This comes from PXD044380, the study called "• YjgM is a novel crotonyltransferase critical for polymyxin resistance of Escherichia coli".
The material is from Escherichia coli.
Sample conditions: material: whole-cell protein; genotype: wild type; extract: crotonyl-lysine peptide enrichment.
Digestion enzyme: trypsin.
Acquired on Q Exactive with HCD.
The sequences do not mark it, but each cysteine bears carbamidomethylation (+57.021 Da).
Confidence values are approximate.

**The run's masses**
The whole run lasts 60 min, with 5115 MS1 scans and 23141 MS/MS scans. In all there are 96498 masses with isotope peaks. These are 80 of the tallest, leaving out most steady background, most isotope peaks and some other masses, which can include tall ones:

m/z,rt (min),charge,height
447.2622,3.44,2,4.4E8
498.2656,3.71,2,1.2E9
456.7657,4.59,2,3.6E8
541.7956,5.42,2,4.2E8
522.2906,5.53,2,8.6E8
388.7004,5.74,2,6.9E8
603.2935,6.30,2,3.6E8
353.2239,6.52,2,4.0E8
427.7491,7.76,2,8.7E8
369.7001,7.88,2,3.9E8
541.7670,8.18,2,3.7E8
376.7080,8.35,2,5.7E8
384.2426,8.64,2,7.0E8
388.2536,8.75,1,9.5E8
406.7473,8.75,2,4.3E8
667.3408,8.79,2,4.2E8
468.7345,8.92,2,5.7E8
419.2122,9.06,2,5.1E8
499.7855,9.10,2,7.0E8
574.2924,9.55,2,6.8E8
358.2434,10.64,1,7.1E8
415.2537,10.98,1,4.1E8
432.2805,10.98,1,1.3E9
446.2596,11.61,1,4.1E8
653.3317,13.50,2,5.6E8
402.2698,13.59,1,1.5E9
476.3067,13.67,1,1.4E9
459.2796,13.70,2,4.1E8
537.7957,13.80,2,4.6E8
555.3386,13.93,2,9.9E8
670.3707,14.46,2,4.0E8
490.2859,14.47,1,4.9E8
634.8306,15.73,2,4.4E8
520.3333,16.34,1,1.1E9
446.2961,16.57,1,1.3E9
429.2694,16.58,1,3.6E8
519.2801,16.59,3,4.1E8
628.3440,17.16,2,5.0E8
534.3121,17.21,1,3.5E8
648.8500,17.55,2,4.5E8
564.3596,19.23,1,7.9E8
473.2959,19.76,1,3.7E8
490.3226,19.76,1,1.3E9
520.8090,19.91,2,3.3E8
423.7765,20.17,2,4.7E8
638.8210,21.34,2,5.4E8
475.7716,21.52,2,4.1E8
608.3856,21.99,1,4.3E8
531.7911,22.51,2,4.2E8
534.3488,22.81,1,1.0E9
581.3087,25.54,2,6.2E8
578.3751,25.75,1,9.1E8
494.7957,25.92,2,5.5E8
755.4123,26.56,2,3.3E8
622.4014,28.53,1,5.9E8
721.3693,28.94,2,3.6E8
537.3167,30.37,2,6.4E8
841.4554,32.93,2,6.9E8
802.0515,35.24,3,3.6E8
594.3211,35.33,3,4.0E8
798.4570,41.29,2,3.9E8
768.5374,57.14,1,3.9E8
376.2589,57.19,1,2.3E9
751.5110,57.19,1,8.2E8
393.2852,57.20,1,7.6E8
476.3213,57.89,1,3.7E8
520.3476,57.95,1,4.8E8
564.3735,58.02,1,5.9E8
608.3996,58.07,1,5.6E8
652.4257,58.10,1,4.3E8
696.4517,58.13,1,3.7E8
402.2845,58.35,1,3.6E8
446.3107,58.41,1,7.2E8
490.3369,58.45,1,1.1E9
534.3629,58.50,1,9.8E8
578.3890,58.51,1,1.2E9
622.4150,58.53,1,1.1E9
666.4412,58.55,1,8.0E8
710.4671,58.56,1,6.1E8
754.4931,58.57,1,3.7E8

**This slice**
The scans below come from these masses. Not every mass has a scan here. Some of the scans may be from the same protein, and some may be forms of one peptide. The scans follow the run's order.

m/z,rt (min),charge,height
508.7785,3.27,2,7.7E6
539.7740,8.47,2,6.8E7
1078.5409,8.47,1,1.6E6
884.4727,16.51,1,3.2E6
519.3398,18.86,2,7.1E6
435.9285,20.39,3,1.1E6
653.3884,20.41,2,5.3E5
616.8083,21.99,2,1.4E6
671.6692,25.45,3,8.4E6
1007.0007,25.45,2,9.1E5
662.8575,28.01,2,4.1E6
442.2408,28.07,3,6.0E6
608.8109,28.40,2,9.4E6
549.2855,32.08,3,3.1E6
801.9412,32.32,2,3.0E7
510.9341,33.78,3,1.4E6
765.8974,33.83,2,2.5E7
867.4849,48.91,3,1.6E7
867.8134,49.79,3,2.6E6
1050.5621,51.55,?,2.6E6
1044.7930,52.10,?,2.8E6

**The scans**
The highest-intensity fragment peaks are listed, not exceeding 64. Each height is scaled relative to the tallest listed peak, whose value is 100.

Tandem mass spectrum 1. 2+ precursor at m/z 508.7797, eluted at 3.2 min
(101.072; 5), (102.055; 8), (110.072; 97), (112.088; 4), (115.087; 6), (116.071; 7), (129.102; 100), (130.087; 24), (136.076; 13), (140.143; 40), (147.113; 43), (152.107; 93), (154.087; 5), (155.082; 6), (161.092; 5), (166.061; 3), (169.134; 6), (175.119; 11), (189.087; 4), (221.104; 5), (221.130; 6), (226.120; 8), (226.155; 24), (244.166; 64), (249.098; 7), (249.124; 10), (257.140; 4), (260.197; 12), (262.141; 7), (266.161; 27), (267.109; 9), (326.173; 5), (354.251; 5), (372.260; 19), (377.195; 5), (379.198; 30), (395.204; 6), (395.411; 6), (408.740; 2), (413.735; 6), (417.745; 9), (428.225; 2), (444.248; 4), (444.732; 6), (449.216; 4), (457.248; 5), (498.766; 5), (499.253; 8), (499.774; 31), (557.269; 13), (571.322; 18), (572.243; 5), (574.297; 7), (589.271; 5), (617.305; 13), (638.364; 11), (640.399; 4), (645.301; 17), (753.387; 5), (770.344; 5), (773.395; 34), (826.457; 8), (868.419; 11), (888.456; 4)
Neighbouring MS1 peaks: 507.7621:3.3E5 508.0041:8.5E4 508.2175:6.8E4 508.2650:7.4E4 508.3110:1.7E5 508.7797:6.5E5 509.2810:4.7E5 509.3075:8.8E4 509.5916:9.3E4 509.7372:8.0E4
Top candidate: (pyro)-QAK(cr)EHKPK 0.99
Protein: Serine hydroxymethyltransferase (glyA, P0A825)
Peak assignments: 147.11 is y1, 244.17 is y2, 372.26 is y3, 638.36 is y5, 417.75 is y6++, 379.20 is b3, 645.30 is b5, 773.40 is b6, 129.10 is y1-H2O, 130.09 is y1-NH3, 226.16 is y2-H2O, 354.25 is y3-H2O, 408.74 is y6-H2O++, 155.08 is a2, 617.31 is a5, 499.77 is p-H2O++, 377.20 is internal-EHK-H2O, 395.20 is internal-EHK, 101.07 is imm(Q), 102.06 is imm(E), 110.07 is imm(H)

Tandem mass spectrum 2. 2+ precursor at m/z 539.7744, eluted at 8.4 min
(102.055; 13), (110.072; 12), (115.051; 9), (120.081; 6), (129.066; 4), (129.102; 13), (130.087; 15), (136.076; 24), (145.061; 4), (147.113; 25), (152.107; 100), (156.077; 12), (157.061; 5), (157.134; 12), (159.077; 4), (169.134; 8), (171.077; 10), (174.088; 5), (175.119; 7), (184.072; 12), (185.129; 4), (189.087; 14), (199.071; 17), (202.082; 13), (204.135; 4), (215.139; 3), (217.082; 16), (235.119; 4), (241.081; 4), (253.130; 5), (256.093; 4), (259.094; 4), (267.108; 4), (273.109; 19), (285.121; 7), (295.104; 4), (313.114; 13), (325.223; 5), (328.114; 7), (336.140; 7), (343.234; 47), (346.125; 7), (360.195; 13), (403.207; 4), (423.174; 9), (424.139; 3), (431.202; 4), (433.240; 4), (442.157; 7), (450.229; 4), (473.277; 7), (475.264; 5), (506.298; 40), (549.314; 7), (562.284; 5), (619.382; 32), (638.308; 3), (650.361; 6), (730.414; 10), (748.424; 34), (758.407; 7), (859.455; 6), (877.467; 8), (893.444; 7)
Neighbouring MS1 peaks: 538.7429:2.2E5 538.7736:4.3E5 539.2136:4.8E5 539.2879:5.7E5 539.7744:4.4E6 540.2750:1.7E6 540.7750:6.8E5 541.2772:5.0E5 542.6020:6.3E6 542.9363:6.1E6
Top candidate: GGSEELYK(cr)K 0.99
Protein: Serine hydroxymethyltransferase (glyA, P0A825)
Peak assignments: 147.11 is y1, 343.23 is y2, 506.30 is y3, 619.38 is y4, 748.42 is y5, 877.47 is y6, 115.05 is b2, 202.08 is b3, 129.10 is y1-H2O, 130.09 is y1-NH3, 325.22 is y2-H2O, 730.41 is y5-H2O, 859.46 is y6-H2O, 184.07 is b3-H2O, 313.11 is b4-H2O, 442.16 is b5-H2O, 174.09 is a3, 145.06 is internal-GS, 189.09 is internal-SE-CO, 199.07 is internal-SE-H2O, 217.08 is internal-SE, 241.08 is internal-EE-H2O, 259.09 is internal-EE, 328.11 is internal-SEE-H2O, 346.13 is internal-SEE, 360.20 is internal-YK(cr), 473.28 is internal-LYK(cr), 102.06 is imm(E), 136.08 is imm(Y)

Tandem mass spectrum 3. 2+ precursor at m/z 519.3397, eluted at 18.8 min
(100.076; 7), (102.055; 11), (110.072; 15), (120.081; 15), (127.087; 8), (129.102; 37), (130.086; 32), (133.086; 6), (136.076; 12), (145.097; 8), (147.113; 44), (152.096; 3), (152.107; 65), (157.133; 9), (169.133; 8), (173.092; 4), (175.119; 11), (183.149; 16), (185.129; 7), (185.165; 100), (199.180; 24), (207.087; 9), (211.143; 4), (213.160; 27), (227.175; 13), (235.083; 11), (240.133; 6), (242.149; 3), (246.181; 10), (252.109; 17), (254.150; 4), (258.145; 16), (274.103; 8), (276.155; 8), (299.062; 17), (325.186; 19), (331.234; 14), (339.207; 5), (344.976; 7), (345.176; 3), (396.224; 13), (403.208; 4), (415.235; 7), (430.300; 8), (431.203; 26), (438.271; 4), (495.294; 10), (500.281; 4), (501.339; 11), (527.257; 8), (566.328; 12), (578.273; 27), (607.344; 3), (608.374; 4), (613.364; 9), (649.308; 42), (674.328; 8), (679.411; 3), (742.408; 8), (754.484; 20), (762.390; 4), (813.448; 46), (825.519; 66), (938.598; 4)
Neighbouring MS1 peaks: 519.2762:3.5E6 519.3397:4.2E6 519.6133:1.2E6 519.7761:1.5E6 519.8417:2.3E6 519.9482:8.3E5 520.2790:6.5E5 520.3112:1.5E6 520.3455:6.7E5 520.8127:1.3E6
Top candidate: VIAGK(cr)AVALK 0.90
Protein: Serine hydroxymethyltransferase (glyA, P0A825)
Peak assignments: 147.11 is y1, 331.23 is y3, 430.30 is y4, 501.34 is y5, 754.48 is y7, 825.52 is y8, 938.60 is y9, 213.16 is b2, 608.37 is b6, 129.10 is y1-H2O, 130.09 is y1-NH3, 185.17 is a2, 242.15 is internal-IAG, 325.19 is internal-AGK(cr), 396.22 is internal-AGK(cr)A, 438.27 is internal-IAGK(cr)

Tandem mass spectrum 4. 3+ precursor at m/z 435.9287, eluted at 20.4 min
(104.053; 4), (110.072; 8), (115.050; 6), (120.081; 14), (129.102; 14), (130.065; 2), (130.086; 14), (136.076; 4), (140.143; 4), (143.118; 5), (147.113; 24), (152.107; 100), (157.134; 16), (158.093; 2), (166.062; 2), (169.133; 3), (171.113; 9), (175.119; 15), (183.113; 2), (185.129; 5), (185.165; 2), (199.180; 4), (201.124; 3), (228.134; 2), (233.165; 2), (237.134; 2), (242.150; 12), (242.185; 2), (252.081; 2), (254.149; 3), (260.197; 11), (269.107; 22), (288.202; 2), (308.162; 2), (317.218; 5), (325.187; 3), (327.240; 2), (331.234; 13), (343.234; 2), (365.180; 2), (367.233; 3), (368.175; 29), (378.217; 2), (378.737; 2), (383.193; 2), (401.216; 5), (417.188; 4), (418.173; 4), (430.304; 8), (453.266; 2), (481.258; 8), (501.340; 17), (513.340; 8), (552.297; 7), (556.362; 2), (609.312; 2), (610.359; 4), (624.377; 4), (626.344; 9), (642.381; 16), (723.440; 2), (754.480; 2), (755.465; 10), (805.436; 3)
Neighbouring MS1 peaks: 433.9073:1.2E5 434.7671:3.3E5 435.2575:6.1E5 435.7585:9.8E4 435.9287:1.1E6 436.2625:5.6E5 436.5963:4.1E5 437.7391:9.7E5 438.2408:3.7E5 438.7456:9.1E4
Relative to scan 3, the neutral mass is about 268.10 Da heavier. The peaks in common include scan 3's y1, y3, y4, y5 and y7. Moved by the same mass: scan 3's b2 to 481.26 (b4 here).
Top candidate: MHVIAGK(cr)AVALK 0.90
Protein: Serine hydroxymethyltransferase (glyA, P0A825)
Peak assignments: 147.11 is y1, 260.20 is y2, 331.23 is y3, 430.30 is y4, 501.34 is y5, 754.48 is y7, 269.11 is b2, 368.18 is b3, 481.26 is b4, 552.30 is b5, 609.31 is b6, 805.44 is b7, 129.10 is y1-H2O, 130.09 is y1-NH3, 242.19 is y2-H2O, 453.27 is a4, 242.15 is internal-IAG, 325.19 is internal-AGK(cr), 367.23 is internal-K(cr)AV, 104.05 is imm(M), 110.07 is imm(H)

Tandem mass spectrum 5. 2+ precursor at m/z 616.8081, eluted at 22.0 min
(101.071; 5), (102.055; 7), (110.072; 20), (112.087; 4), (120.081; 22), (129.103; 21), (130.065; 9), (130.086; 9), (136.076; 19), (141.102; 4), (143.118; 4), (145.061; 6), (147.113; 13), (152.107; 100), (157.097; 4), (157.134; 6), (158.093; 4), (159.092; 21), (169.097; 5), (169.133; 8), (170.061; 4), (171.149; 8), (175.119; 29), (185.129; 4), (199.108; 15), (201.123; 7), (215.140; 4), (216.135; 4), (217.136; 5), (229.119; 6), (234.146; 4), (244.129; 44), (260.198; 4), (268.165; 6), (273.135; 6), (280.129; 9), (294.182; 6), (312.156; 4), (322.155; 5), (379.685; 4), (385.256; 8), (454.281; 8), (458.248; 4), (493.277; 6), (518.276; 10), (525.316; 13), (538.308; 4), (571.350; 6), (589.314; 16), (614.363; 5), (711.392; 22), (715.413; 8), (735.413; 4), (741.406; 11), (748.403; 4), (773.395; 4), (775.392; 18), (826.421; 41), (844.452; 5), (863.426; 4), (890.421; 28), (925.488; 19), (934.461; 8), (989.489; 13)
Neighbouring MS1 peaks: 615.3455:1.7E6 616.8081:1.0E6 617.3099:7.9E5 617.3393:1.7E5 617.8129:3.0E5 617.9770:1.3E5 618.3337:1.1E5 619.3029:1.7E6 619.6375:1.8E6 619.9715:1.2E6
Top candidate: SGVVDWAK(cr)M(ox)R 0.90
Protein: Serine hydroxymethyltransferase (glyA, P0A825)
Peak assignments: 175.12 is y1, 322.16 is y2, 518.28 is y3, 589.31 is y4, 775.39 is y5, 890.42 is y6, 989.49 is y7, 145.06 is b2, 244.13 is b3, 158.09 is y1-NH3, 454.28 is y3-CH4SO, 525.32 is y4-CH4SO, 711.39 is y5-CH4SO, 379.69 is y5-NH3++, 826.42 is y6-CH4SO, 925.49 is y7-CH4SO, 216.14 is a3, 112.09 is imm(R-NH3), 159.09 is imm(W)

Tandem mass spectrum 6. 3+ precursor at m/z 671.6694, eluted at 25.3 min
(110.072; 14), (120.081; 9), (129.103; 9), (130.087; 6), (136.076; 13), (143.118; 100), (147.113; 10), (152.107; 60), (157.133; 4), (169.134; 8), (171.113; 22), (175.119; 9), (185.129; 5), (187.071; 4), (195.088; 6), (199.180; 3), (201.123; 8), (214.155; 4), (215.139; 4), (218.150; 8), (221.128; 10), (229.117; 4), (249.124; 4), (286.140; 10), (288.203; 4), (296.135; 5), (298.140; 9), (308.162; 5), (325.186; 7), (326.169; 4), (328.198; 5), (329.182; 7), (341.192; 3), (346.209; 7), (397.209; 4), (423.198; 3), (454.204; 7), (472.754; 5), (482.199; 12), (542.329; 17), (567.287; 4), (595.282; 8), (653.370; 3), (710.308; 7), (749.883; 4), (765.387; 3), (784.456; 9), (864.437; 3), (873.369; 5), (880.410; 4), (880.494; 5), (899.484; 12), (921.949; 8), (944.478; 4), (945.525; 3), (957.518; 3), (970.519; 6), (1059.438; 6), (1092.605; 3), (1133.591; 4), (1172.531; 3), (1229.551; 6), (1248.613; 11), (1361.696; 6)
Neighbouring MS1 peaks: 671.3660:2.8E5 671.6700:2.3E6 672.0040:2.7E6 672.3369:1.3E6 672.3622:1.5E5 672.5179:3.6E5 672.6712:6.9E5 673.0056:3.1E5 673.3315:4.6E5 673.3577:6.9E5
Top candidate: GIDATGHIDYADLEK(cr)QAK 0.90
Protein: Serine hydroxymethyltransferase (glyA, P0A825)
Peak assignments: 147.11 is y1, 218.15 is y2, 346.21 is y3, 542.33 is y4, 784.46 is y6, 899.48 is y7, 970.52 is y8, 1133.59 is y9, 1248.61 is y10, 1361.70 is y11, 749.88 is y12++, 864.44 is y15++, 921.95 is y16++, 171.11 is b2, 286.14 is b3, 765.39 is b8, 880.41 is b9, 1229.55 is b12, 129.10 is y1-H2O, 130.09 is y1-NH3, 201.12 is y2-NH3, 328.20 is y3-H2O, 329.18 is y3-NH3, 143.12 is a2, 187.07 is internal-DA, 195.09 is internal-GH, 229.12 is internal-ID, 296.14 is internal-TGH, 308.16 is internal-EK(cr)-H2O, 325.19 is internal-K(cr)Q, 326.17 is internal-EK(cr), 423.20 is internal-GHID, 110.07 is imm(H), 136.08 is imm(Y)

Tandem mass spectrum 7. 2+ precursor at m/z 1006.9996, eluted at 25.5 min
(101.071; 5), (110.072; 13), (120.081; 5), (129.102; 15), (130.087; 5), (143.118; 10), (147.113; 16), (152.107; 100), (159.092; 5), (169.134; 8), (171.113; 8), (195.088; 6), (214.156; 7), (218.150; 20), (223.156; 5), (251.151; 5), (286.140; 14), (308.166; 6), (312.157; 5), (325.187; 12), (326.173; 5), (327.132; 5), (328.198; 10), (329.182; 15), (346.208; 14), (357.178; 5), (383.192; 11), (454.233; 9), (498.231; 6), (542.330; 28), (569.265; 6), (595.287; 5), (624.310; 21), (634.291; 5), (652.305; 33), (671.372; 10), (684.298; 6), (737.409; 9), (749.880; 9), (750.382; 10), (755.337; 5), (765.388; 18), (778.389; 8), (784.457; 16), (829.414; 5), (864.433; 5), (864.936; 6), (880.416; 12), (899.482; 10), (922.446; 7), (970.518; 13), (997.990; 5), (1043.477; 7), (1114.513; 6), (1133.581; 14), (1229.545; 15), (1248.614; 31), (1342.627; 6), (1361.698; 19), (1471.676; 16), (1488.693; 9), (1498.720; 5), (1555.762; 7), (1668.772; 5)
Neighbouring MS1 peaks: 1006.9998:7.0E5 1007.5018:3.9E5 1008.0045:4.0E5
The same neutral mass as scan 6, in a different charge state and at about the same time. Shared peaks include that scan's y6, y7, y8, y9, y10, y11, y12++ and y15++.
Top candidate: GIDATGHIDYADLEK(cr)QAK 0.90
Protein: Serine hydroxymethyltransferase (glyA, P0A825)
Peak assignments: 147.11 is y1, 218.15 is y2, 346.21 is y3, 542.33 is y4, 671.37 is y5, 784.46 is y6, 899.48 is y7, 970.52 is y8, 1133.58 is y9, 1248.61 is y10, 1361.70 is y11, 749.88 is y12++, 1555.76 is y13, 778.39 is y13++, 864.43 is y15++, 171.11 is b2, 286.14 is b3, 357.18 is b4, 652.31 is b7, 765.39 is b8, 880.42 is b9, 1043.48 is b10, 1114.51 is b11, 1229.55 is b12, 1342.63 is b13, 1471.68 is b14, 129.10 is y1-H2O, 130.09 is y1-NH3, 328.20 is y3-H2O, 329.18 is y3-NH3, 634.29 is b7-H2O, 143.12 is a2, 624.31 is a7, 997.99 is p-H2O++, 195.09 is internal-GH, 223.16 is internal-HI-CO, 251.15 is internal-HI, 325.19 is internal-K(cr)Q, 326.17 is internal-EK(cr), 454.23 is internal-EK(cr)Q, 101.07 is imm(Q), 110.07 is imm(H), 750.38 is y12++ M+1, 864.94 is y15++ M+1

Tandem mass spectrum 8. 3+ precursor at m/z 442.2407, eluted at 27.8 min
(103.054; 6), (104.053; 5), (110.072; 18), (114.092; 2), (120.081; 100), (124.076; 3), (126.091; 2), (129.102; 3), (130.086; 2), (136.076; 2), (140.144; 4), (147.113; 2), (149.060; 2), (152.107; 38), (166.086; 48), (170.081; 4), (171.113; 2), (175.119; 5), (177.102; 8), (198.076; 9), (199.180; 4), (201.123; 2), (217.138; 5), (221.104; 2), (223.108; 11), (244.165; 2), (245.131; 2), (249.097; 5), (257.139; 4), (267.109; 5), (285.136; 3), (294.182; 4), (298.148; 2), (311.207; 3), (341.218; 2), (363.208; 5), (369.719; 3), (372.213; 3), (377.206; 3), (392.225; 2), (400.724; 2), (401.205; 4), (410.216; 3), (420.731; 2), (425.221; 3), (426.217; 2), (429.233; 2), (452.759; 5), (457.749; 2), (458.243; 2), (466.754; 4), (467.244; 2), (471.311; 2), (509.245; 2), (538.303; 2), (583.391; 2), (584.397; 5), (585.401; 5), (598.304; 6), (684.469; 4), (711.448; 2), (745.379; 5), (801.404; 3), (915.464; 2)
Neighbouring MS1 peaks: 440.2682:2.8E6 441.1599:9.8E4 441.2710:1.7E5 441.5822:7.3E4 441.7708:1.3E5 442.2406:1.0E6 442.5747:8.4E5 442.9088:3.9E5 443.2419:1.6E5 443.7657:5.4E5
Top candidate: EHKPK(cr)MIIGGF 0.55; or EHK(cr)PKMIIGGF 0.30
Localization is not certain.
Protein: Serine hydroxymethyltransferase (glyA, P0A825)
Peak assignments, taking the likeliest candidate: 166.09 is y1, 223.11 is y2, 267.11 is b2, 410.22 is b6++, 466.75 is b7++, 249.10 is b2-H2O, 801.40 is b6-H2O, 401.21 is b6-H2O++, 457.75 is b7-H2O++, 458.24 is b7-NH3++, 171.11 is internal-IG, 217.14 is internal-MI-CO, 245.13 is internal-MI, 294.18 is internal-PK(cr), 341.22 is internal-IIGG, 425.22 is internal-PK(cr)M, 538.30 is internal-PK(cr)MI, 104.05 is imm(M), 110.07 is imm(H), 120.08 is imm(F)

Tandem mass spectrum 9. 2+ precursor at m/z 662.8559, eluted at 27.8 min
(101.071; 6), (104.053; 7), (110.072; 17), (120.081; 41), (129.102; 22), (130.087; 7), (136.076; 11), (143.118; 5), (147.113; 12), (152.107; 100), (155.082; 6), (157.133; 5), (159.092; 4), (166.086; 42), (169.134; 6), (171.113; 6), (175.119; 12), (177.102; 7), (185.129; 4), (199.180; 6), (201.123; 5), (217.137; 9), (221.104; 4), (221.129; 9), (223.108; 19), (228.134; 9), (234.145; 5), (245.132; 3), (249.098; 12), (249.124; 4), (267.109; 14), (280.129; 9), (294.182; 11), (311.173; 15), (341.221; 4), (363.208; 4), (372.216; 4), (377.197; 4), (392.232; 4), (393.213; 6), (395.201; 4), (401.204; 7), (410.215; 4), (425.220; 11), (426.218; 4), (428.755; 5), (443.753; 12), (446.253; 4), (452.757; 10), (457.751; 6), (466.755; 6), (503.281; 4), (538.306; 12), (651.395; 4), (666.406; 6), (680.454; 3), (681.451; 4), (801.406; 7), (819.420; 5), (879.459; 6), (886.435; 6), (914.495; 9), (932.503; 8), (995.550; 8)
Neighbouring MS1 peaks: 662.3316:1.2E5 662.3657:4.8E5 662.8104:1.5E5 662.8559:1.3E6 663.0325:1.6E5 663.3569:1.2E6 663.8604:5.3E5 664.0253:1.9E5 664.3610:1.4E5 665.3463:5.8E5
Top candidate: EHKPK(cr)MIIGGF 0.90
Protein: Serine hydroxymethyltransferase (glyA, P0A825)
Peak assignments: 166.09 is y1, 223.11 is y2, 280.13 is y3, 393.21 is y4, 267.11 is b2, 395.20 is b3, 819.42 is b6, 410.22 is b6++, 932.50 is b7, 466.76 is b7++, 249.10 is b2-H2O, 377.20 is b3-H2O, 801.41 is b6-H2O, 401.20 is b6-H2O++, 914.50 is b7-H2O, 457.75 is b7-H2O++, 228.13 is internal-IGG, 341.22 is internal-IIGG, 425.22 is internal-PK(cr)M, 538.31 is internal-PK(cr)MI, 104.05 is imm(M), 110.07 is imm(H), 120.08 is imm(F)

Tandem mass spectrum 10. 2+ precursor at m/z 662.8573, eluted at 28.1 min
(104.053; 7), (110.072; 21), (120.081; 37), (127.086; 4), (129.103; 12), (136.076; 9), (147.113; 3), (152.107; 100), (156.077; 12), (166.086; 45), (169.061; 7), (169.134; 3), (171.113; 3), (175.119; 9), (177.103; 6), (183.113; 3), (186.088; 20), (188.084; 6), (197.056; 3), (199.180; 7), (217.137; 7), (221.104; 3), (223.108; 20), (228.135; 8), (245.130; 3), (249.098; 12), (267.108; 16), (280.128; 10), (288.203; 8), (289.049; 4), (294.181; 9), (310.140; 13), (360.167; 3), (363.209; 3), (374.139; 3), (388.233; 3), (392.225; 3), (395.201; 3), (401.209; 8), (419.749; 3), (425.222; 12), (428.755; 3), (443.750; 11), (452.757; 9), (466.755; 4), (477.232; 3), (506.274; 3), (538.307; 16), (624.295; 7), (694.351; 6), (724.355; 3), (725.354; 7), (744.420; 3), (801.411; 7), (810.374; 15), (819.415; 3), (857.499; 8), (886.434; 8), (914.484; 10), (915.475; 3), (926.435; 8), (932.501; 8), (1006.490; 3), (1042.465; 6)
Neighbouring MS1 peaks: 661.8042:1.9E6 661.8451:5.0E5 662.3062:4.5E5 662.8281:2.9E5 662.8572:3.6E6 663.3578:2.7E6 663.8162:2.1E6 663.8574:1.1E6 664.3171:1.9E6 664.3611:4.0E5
The same precursor as scan 9 and at about the same time. Recurring here: scan 9's b2, b3, b6, b7, b7++, y1, y2 and y3.
Top candidate: EHKPK(cr)MIIGGF 0.90
Protein: Serine hydroxymethyltransferase (glyA, P0A825)
Peak assignments: 166.09 is y1, 223.11 is y2, 280.13 is y3, 267.11 is b2, 395.20 is b3, 819.42 is b6, 932.50 is b7, 466.76 is b7++, 249.10 is b2-H2O, 801.41 is b6-H2O, 401.21 is b6-H2O++, 914.48 is b7-H2O, 915.48 is b7-NH3, 228.14 is internal-IGG, 425.22 is internal-PK(cr)M, 538.31 is internal-PK(cr)MI, 104.05 is imm(M), 110.07 is imm(H), 120.08 is imm(F)

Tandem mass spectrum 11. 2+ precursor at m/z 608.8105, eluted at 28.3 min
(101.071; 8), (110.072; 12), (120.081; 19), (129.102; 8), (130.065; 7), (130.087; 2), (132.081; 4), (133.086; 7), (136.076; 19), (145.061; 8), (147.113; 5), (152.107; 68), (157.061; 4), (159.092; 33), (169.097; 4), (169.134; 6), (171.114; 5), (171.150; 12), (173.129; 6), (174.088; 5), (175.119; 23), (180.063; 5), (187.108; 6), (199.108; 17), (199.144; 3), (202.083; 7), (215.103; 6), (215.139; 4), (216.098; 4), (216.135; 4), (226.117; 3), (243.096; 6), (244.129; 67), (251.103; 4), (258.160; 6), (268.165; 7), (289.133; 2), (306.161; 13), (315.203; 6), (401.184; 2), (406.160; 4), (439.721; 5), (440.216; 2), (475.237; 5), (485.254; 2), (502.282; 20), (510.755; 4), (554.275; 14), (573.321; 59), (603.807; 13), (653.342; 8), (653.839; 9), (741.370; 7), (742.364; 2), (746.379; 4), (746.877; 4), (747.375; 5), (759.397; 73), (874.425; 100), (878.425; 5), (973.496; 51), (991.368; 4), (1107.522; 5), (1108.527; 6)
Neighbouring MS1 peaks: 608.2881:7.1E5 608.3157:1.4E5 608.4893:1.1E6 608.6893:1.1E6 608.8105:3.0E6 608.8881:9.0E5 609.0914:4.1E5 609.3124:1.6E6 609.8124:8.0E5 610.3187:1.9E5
Against scan 5, this peptide measures about 16.00 Da lighter. Shared peaks include scan 5's b2, b3 and y1. Moved by the same mass: that scan's y2 to 306.16, y3 to 502.28, y4 to 573.32, y5 to 759.40, y6 to 874.43.
Top candidate: SGVVDWAK(cr)MR 0.90
Protein: Serine hydroxymethyltransferase (glyA, P0A825)
Peak assignments: 175.12 is y1, 306.16 is y2, 502.28 is y3, 573.32 is y4, 759.40 is y5, 874.43 is y6, 973.50 is y7, 145.06 is b2, 244.13 is b3, 289.13 is y2-NH3, 485.25 is y3-NH3, 226.12 is b3-H2O, 440.22 is b5-H2O, 216.14 is a3, 171.15 is internal-VV-CO, 187.11 is internal-VD-CO, 199.14 is internal-VV, 215.10 is internal-VD, 268.17 is internal-AK(cr), 401.18 is internal-VDW, 159.09 is imm(W)

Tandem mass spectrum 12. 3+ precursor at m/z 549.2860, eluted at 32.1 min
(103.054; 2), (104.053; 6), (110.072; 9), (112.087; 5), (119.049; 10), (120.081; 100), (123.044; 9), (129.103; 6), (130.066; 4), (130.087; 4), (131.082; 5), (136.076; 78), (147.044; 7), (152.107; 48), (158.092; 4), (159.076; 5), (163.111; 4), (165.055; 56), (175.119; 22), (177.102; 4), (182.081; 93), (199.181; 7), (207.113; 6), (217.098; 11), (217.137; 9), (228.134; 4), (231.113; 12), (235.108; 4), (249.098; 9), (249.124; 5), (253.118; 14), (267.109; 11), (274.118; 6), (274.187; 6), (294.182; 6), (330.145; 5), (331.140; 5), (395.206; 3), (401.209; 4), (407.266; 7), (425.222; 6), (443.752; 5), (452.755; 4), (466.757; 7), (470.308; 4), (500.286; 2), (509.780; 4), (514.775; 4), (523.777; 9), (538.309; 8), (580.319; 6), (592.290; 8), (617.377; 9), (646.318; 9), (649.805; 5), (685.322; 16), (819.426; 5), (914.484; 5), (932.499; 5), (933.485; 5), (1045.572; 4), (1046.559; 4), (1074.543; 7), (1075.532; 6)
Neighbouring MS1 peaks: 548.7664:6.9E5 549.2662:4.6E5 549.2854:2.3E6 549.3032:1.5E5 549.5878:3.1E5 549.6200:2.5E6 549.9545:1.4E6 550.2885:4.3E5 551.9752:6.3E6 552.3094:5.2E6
Relative to scan 10, this peptide measures about 321.14 Da heavier. Recurring here: that scan's b2, b3, b6, b7 and b7++.
Top candidate: EHKPK(cr)MIIGGFSAY 0.85; or EHK(cr)PKMIIGGFSAY 0.05
Localization is not certain.
Protein: Serine hydroxymethyltransferase (glyA, P0A825)
Peak assignments, taking the likeliest candidate: 182.08 is y1, 253.12 is y2, 267.11 is b2, 395.21 is b3, 819.43 is b6, 932.50 is b7, 466.76 is b7++, 1045.57 is b8, 580.32 is b10++, 235.11 is y2-H2O, 249.10 is b2-H2O, 401.21 is b6-H2O++, 914.48 is b7-H2O, 514.78 is b8-NH3++, 131.08 is internal-SA-CO, 159.08 is internal-SA, 228.13 is internal-IGG, 294.18 is internal-PK(cr), 425.22 is internal-PK(cr)M, 538.31 is internal-PK(cr)MI, 104.05 is imm(M), 110.07 is imm(H), 120.08 is imm(F), 136.08 is imm(Y)

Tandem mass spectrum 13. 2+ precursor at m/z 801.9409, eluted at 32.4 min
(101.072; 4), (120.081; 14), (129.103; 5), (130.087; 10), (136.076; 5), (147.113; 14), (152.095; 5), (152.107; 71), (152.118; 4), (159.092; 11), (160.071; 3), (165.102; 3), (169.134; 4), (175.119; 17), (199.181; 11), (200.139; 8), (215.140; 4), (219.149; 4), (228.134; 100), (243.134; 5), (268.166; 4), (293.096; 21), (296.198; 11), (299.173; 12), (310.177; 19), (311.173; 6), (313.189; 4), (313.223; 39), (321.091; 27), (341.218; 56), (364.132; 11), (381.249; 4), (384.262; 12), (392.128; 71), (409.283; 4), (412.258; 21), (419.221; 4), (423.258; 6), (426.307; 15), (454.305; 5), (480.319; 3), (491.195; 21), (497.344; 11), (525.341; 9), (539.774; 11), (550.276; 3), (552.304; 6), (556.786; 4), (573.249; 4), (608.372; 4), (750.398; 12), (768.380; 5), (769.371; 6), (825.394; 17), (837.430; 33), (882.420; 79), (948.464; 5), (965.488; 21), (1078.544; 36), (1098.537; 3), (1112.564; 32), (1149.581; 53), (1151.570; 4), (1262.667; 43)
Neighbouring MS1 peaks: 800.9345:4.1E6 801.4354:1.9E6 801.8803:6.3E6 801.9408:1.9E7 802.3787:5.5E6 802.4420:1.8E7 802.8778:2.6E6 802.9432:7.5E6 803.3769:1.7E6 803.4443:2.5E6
Top candidate: GGLILAK(cr)GGSEELYK 0.99
Protein: Serine hydroxymethyltransferase (glyA, P0A825)
Peak assignments: 147.11 is y1, 310.18 is y2, 423.26 is y3, 552.30 is y4, 768.38 is y6, 825.39 is y7, 882.42 is y8, 1078.54 is y9, 539.77 is y9++, 1149.58 is y10, 1262.67 is y11, 228.13 is b3, 341.22 is b4, 454.31 is b5, 525.34 is b6, 129.10 is y1-H2O, 130.09 is y1-NH3, 200.14 is a3, 313.22 is a4, 426.31 is a5, 497.34 is a6, 215.14 is internal-EL-CO, 243.13 is internal-EL, 268.17 is internal-AK(cr), 311.17 is internal-K(cr)GG, 381.25 is internal-LAK(cr), 136.08 is imm(Y)

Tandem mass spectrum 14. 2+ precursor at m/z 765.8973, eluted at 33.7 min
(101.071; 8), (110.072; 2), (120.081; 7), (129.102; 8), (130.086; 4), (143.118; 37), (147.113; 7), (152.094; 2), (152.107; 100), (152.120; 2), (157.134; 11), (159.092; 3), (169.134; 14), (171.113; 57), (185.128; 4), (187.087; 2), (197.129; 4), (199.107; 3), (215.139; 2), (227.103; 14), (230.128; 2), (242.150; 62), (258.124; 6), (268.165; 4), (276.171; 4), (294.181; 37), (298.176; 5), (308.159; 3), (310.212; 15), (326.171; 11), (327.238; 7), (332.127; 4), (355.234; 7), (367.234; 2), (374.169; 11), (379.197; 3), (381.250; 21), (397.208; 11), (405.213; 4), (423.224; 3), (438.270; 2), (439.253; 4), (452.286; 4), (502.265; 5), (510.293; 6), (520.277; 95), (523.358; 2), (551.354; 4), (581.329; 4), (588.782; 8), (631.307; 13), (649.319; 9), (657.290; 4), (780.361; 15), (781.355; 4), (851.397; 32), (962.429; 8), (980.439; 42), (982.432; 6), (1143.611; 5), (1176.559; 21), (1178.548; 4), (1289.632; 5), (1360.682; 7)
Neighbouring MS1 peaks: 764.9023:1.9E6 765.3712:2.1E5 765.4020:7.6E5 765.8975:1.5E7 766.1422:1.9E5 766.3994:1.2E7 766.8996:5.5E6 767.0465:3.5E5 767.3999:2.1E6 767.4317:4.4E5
Top candidate: AVALK(cr)EAMEPEFK 0.99
Protein: Serine hydroxymethyltransferase (glyA, P0A825)
Peak assignments: 147.11 is y1, 294.18 is y2, 423.22 is y3, 520.28 is y4, 649.32 is y5, 780.36 is y6, 851.40 is y7, 980.44 is y8, 1176.56 is y9, 588.78 is y9++, 1360.68 is y11, 171.11 is b2, 242.15 is b3, 355.23 is b4, 551.35 is b5, 129.10 is y1-H2O, 130.09 is y1-NH3, 276.17 is y2-H2O, 405.21 is y3-H2O, 502.27 is y4-H2O, 631.31 is y5-H2O, 962.43 is y8-H2O, 143.12 is a2, 327.24 is a4, 523.36 is a5, 157.13 is internal-AL-CO, 185.13 is internal-AL, 199.11 is internal-EP-CO, 227.10 is internal-EP, 298.18 is internal-K(cr)E-CO, 308.16 is internal-K(cr)E-H2O, 310.21 is internal-LK(cr), 326.17 is internal-K(cr)E, 332.13 is internal-EAM, 374.17 is internal-PEF, 379.20 is internal-K(cr)EA-H2O, 381.25 is internal-ALK(cr), 397.21 is internal-K(cr)EA, 439.25 is internal-LK(cr)E, 510.29 is internal-ALK(cr)E, 120.08 is imm(F)

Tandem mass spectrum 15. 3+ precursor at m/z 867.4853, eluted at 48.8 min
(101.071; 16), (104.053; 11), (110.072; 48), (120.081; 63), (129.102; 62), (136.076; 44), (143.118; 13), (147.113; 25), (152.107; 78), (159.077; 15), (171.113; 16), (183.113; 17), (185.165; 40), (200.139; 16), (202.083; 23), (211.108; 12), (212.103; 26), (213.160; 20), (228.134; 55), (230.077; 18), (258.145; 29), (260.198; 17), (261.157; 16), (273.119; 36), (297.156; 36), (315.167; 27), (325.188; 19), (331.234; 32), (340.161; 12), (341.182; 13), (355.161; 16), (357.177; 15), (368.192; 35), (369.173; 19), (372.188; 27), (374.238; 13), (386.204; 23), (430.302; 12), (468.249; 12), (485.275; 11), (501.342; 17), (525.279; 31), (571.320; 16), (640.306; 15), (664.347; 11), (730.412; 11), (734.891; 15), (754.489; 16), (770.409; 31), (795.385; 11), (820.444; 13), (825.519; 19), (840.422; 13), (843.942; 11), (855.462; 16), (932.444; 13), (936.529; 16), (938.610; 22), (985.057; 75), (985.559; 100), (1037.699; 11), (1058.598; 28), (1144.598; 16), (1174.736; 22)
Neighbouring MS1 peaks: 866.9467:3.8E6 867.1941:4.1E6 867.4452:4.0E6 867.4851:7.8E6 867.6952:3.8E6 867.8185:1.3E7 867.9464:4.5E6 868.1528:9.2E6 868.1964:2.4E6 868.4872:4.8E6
Compared with scan 4, this peptide measures about 1294.67 Da heavier. Recurring here: scan 4's y1, y2, y3, y4, y5 and y7.
Top candidate: LNSAVFPGGQGGPLMHVIAGK(cr)AVALK 0.99
Protein: Serine hydroxymethyltransferase (glyA, P0A825)
Peak assignments: 147.11 is y1, 260.20 is y2, 331.23 is y3, 430.30 is y4, 501.34 is y5, 754.49 is y7, 825.52 is y8, 938.61 is y9, 1174.74 is y11, 936.53 is y19++, 985.06 is y20++, 1058.60 is y21++, 228.13 is b2, 315.17 is b3, 386.20 is b4, 485.28 is b5, 129.10 is y1-H2O, 211.11 is b2-NH3, 297.16 is b3-H2O, 368.19 is b4-H2O, 369.17 is b4-NH3, 468.25 is b5-NH3, 200.14 is a2, 143.12 is internal-AV-CO, 159.08 is internal-SA, 171.11 is internal-AV, 185.17 is internal-VI-CO, 202.08 is internal-NS, 212.10 is internal-PGG, 213.16 is internal-VI, 258.15 is internal-SAV, 273.12 is internal-NSA, 325.19 is internal-AGK(cr), 340.16 is internal-PGGQ, 372.19 is internal-NSAV, 101.07 is imm(Q), 104.05 is imm(M), 110.07 is imm(H), 120.08 is imm(F), 985.56 is y20++ M+1

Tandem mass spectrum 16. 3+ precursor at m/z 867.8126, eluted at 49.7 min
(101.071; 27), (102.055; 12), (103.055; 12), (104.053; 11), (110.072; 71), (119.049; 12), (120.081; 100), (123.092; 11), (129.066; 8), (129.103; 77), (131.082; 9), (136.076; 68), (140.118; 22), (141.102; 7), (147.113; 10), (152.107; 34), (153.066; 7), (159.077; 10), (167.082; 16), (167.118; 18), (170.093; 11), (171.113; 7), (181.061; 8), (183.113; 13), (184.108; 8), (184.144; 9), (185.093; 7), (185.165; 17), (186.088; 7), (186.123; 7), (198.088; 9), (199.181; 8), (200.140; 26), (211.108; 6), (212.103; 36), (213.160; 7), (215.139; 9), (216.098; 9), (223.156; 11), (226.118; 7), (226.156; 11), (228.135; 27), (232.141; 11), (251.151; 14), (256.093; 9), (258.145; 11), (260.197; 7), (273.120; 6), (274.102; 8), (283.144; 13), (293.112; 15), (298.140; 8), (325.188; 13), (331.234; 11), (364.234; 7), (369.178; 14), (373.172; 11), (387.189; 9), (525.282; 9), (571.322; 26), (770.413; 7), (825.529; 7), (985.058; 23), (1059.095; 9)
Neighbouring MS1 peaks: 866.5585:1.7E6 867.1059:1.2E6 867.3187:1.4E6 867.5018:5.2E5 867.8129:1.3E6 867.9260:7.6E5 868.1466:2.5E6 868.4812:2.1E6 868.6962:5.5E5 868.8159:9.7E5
Top candidate: LN(deam)SAVFPGGQGGPLMHVIAGK(cr)AVALK 0.40
Protein: Serine hydroxymethyltransferase (glyA, P0A825), if the peptide is right
Peak assignments: 147.11 is y1, 260.20 is y2, 331.23 is y3, 825.53 is y8, 985.06 is y20++, 387.19 is b4, 129.10 is y1-H2O, 211.11 is b2-H2O, 298.14 is b3-H2O, 369.18 is b4-H2O, 212.10 is internal-PGG, 256.09 is internal-N(deam)SA-H2O, 258.15 is internal-SAV, 274.10 is internal-N(deam)SA, 325.19 is internal-AGK(cr), 373.17 is internal-N(deam)SAV, 101.07 is imm(Q), 104.05 is imm(M), 110.07 is imm(H), 120.08 is imm(F)

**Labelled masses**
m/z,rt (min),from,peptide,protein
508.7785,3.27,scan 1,(pyro)-QAK(cr)EHKPK,glyA
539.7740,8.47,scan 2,GGSEELYK(cr)K,glyA
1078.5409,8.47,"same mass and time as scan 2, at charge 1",GGSEELYK(cr)K,glyA
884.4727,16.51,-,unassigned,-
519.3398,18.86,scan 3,VIAGK(cr)AVALK,glyA
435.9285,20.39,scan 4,MHVIAGK(cr)AVALK,glyA
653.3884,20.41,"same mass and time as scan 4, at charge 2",MHVIAGK(cr)AVALK,glyA
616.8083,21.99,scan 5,SGVVDWAK(cr)M(ox)R,glyA
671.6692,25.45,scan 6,GIDATGHIDYADLEK(cr)QAK,glyA
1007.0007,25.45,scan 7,GIDATGHIDYADLEK(cr)QAK,glyA
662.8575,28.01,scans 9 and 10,EHKPK(cr)MIIGGF,glyA
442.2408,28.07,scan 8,EHKPK(cr)MIIGGF (site uncertain),glyA
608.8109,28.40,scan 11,SGVVDWAK(cr)MR,glyA
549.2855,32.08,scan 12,EHKPK(cr)MIIGGFSAY (site uncertain),glyA
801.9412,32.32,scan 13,GGLILAK(cr)GGSEELYK,glyA
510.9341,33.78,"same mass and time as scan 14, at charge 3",AVALK(cr)EAMEPEFK,glyA
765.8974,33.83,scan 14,AVALK(cr)EAMEPEFK,glyA
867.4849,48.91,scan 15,LNSAVFPGGQGGPLMHVIAGK(cr)AVALK,glyA
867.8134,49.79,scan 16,LN(deam)SAVFPGGQGGPLMHVIAGK(cr)AVALK (only a guess),"glyA, if the peptide is right"
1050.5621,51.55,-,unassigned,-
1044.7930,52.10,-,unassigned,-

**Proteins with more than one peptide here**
- Scans 1, 2, 3, 4, 5, 6, 7, 8, 9, 10, 11, 12, 13, 14 and 15: 11 peptides of Serine hydroxymethyltransferase (glyA, P0A825). These scans cover residues 146-187 and 236-285 of its 417 residues. Scan 16 may belong here too.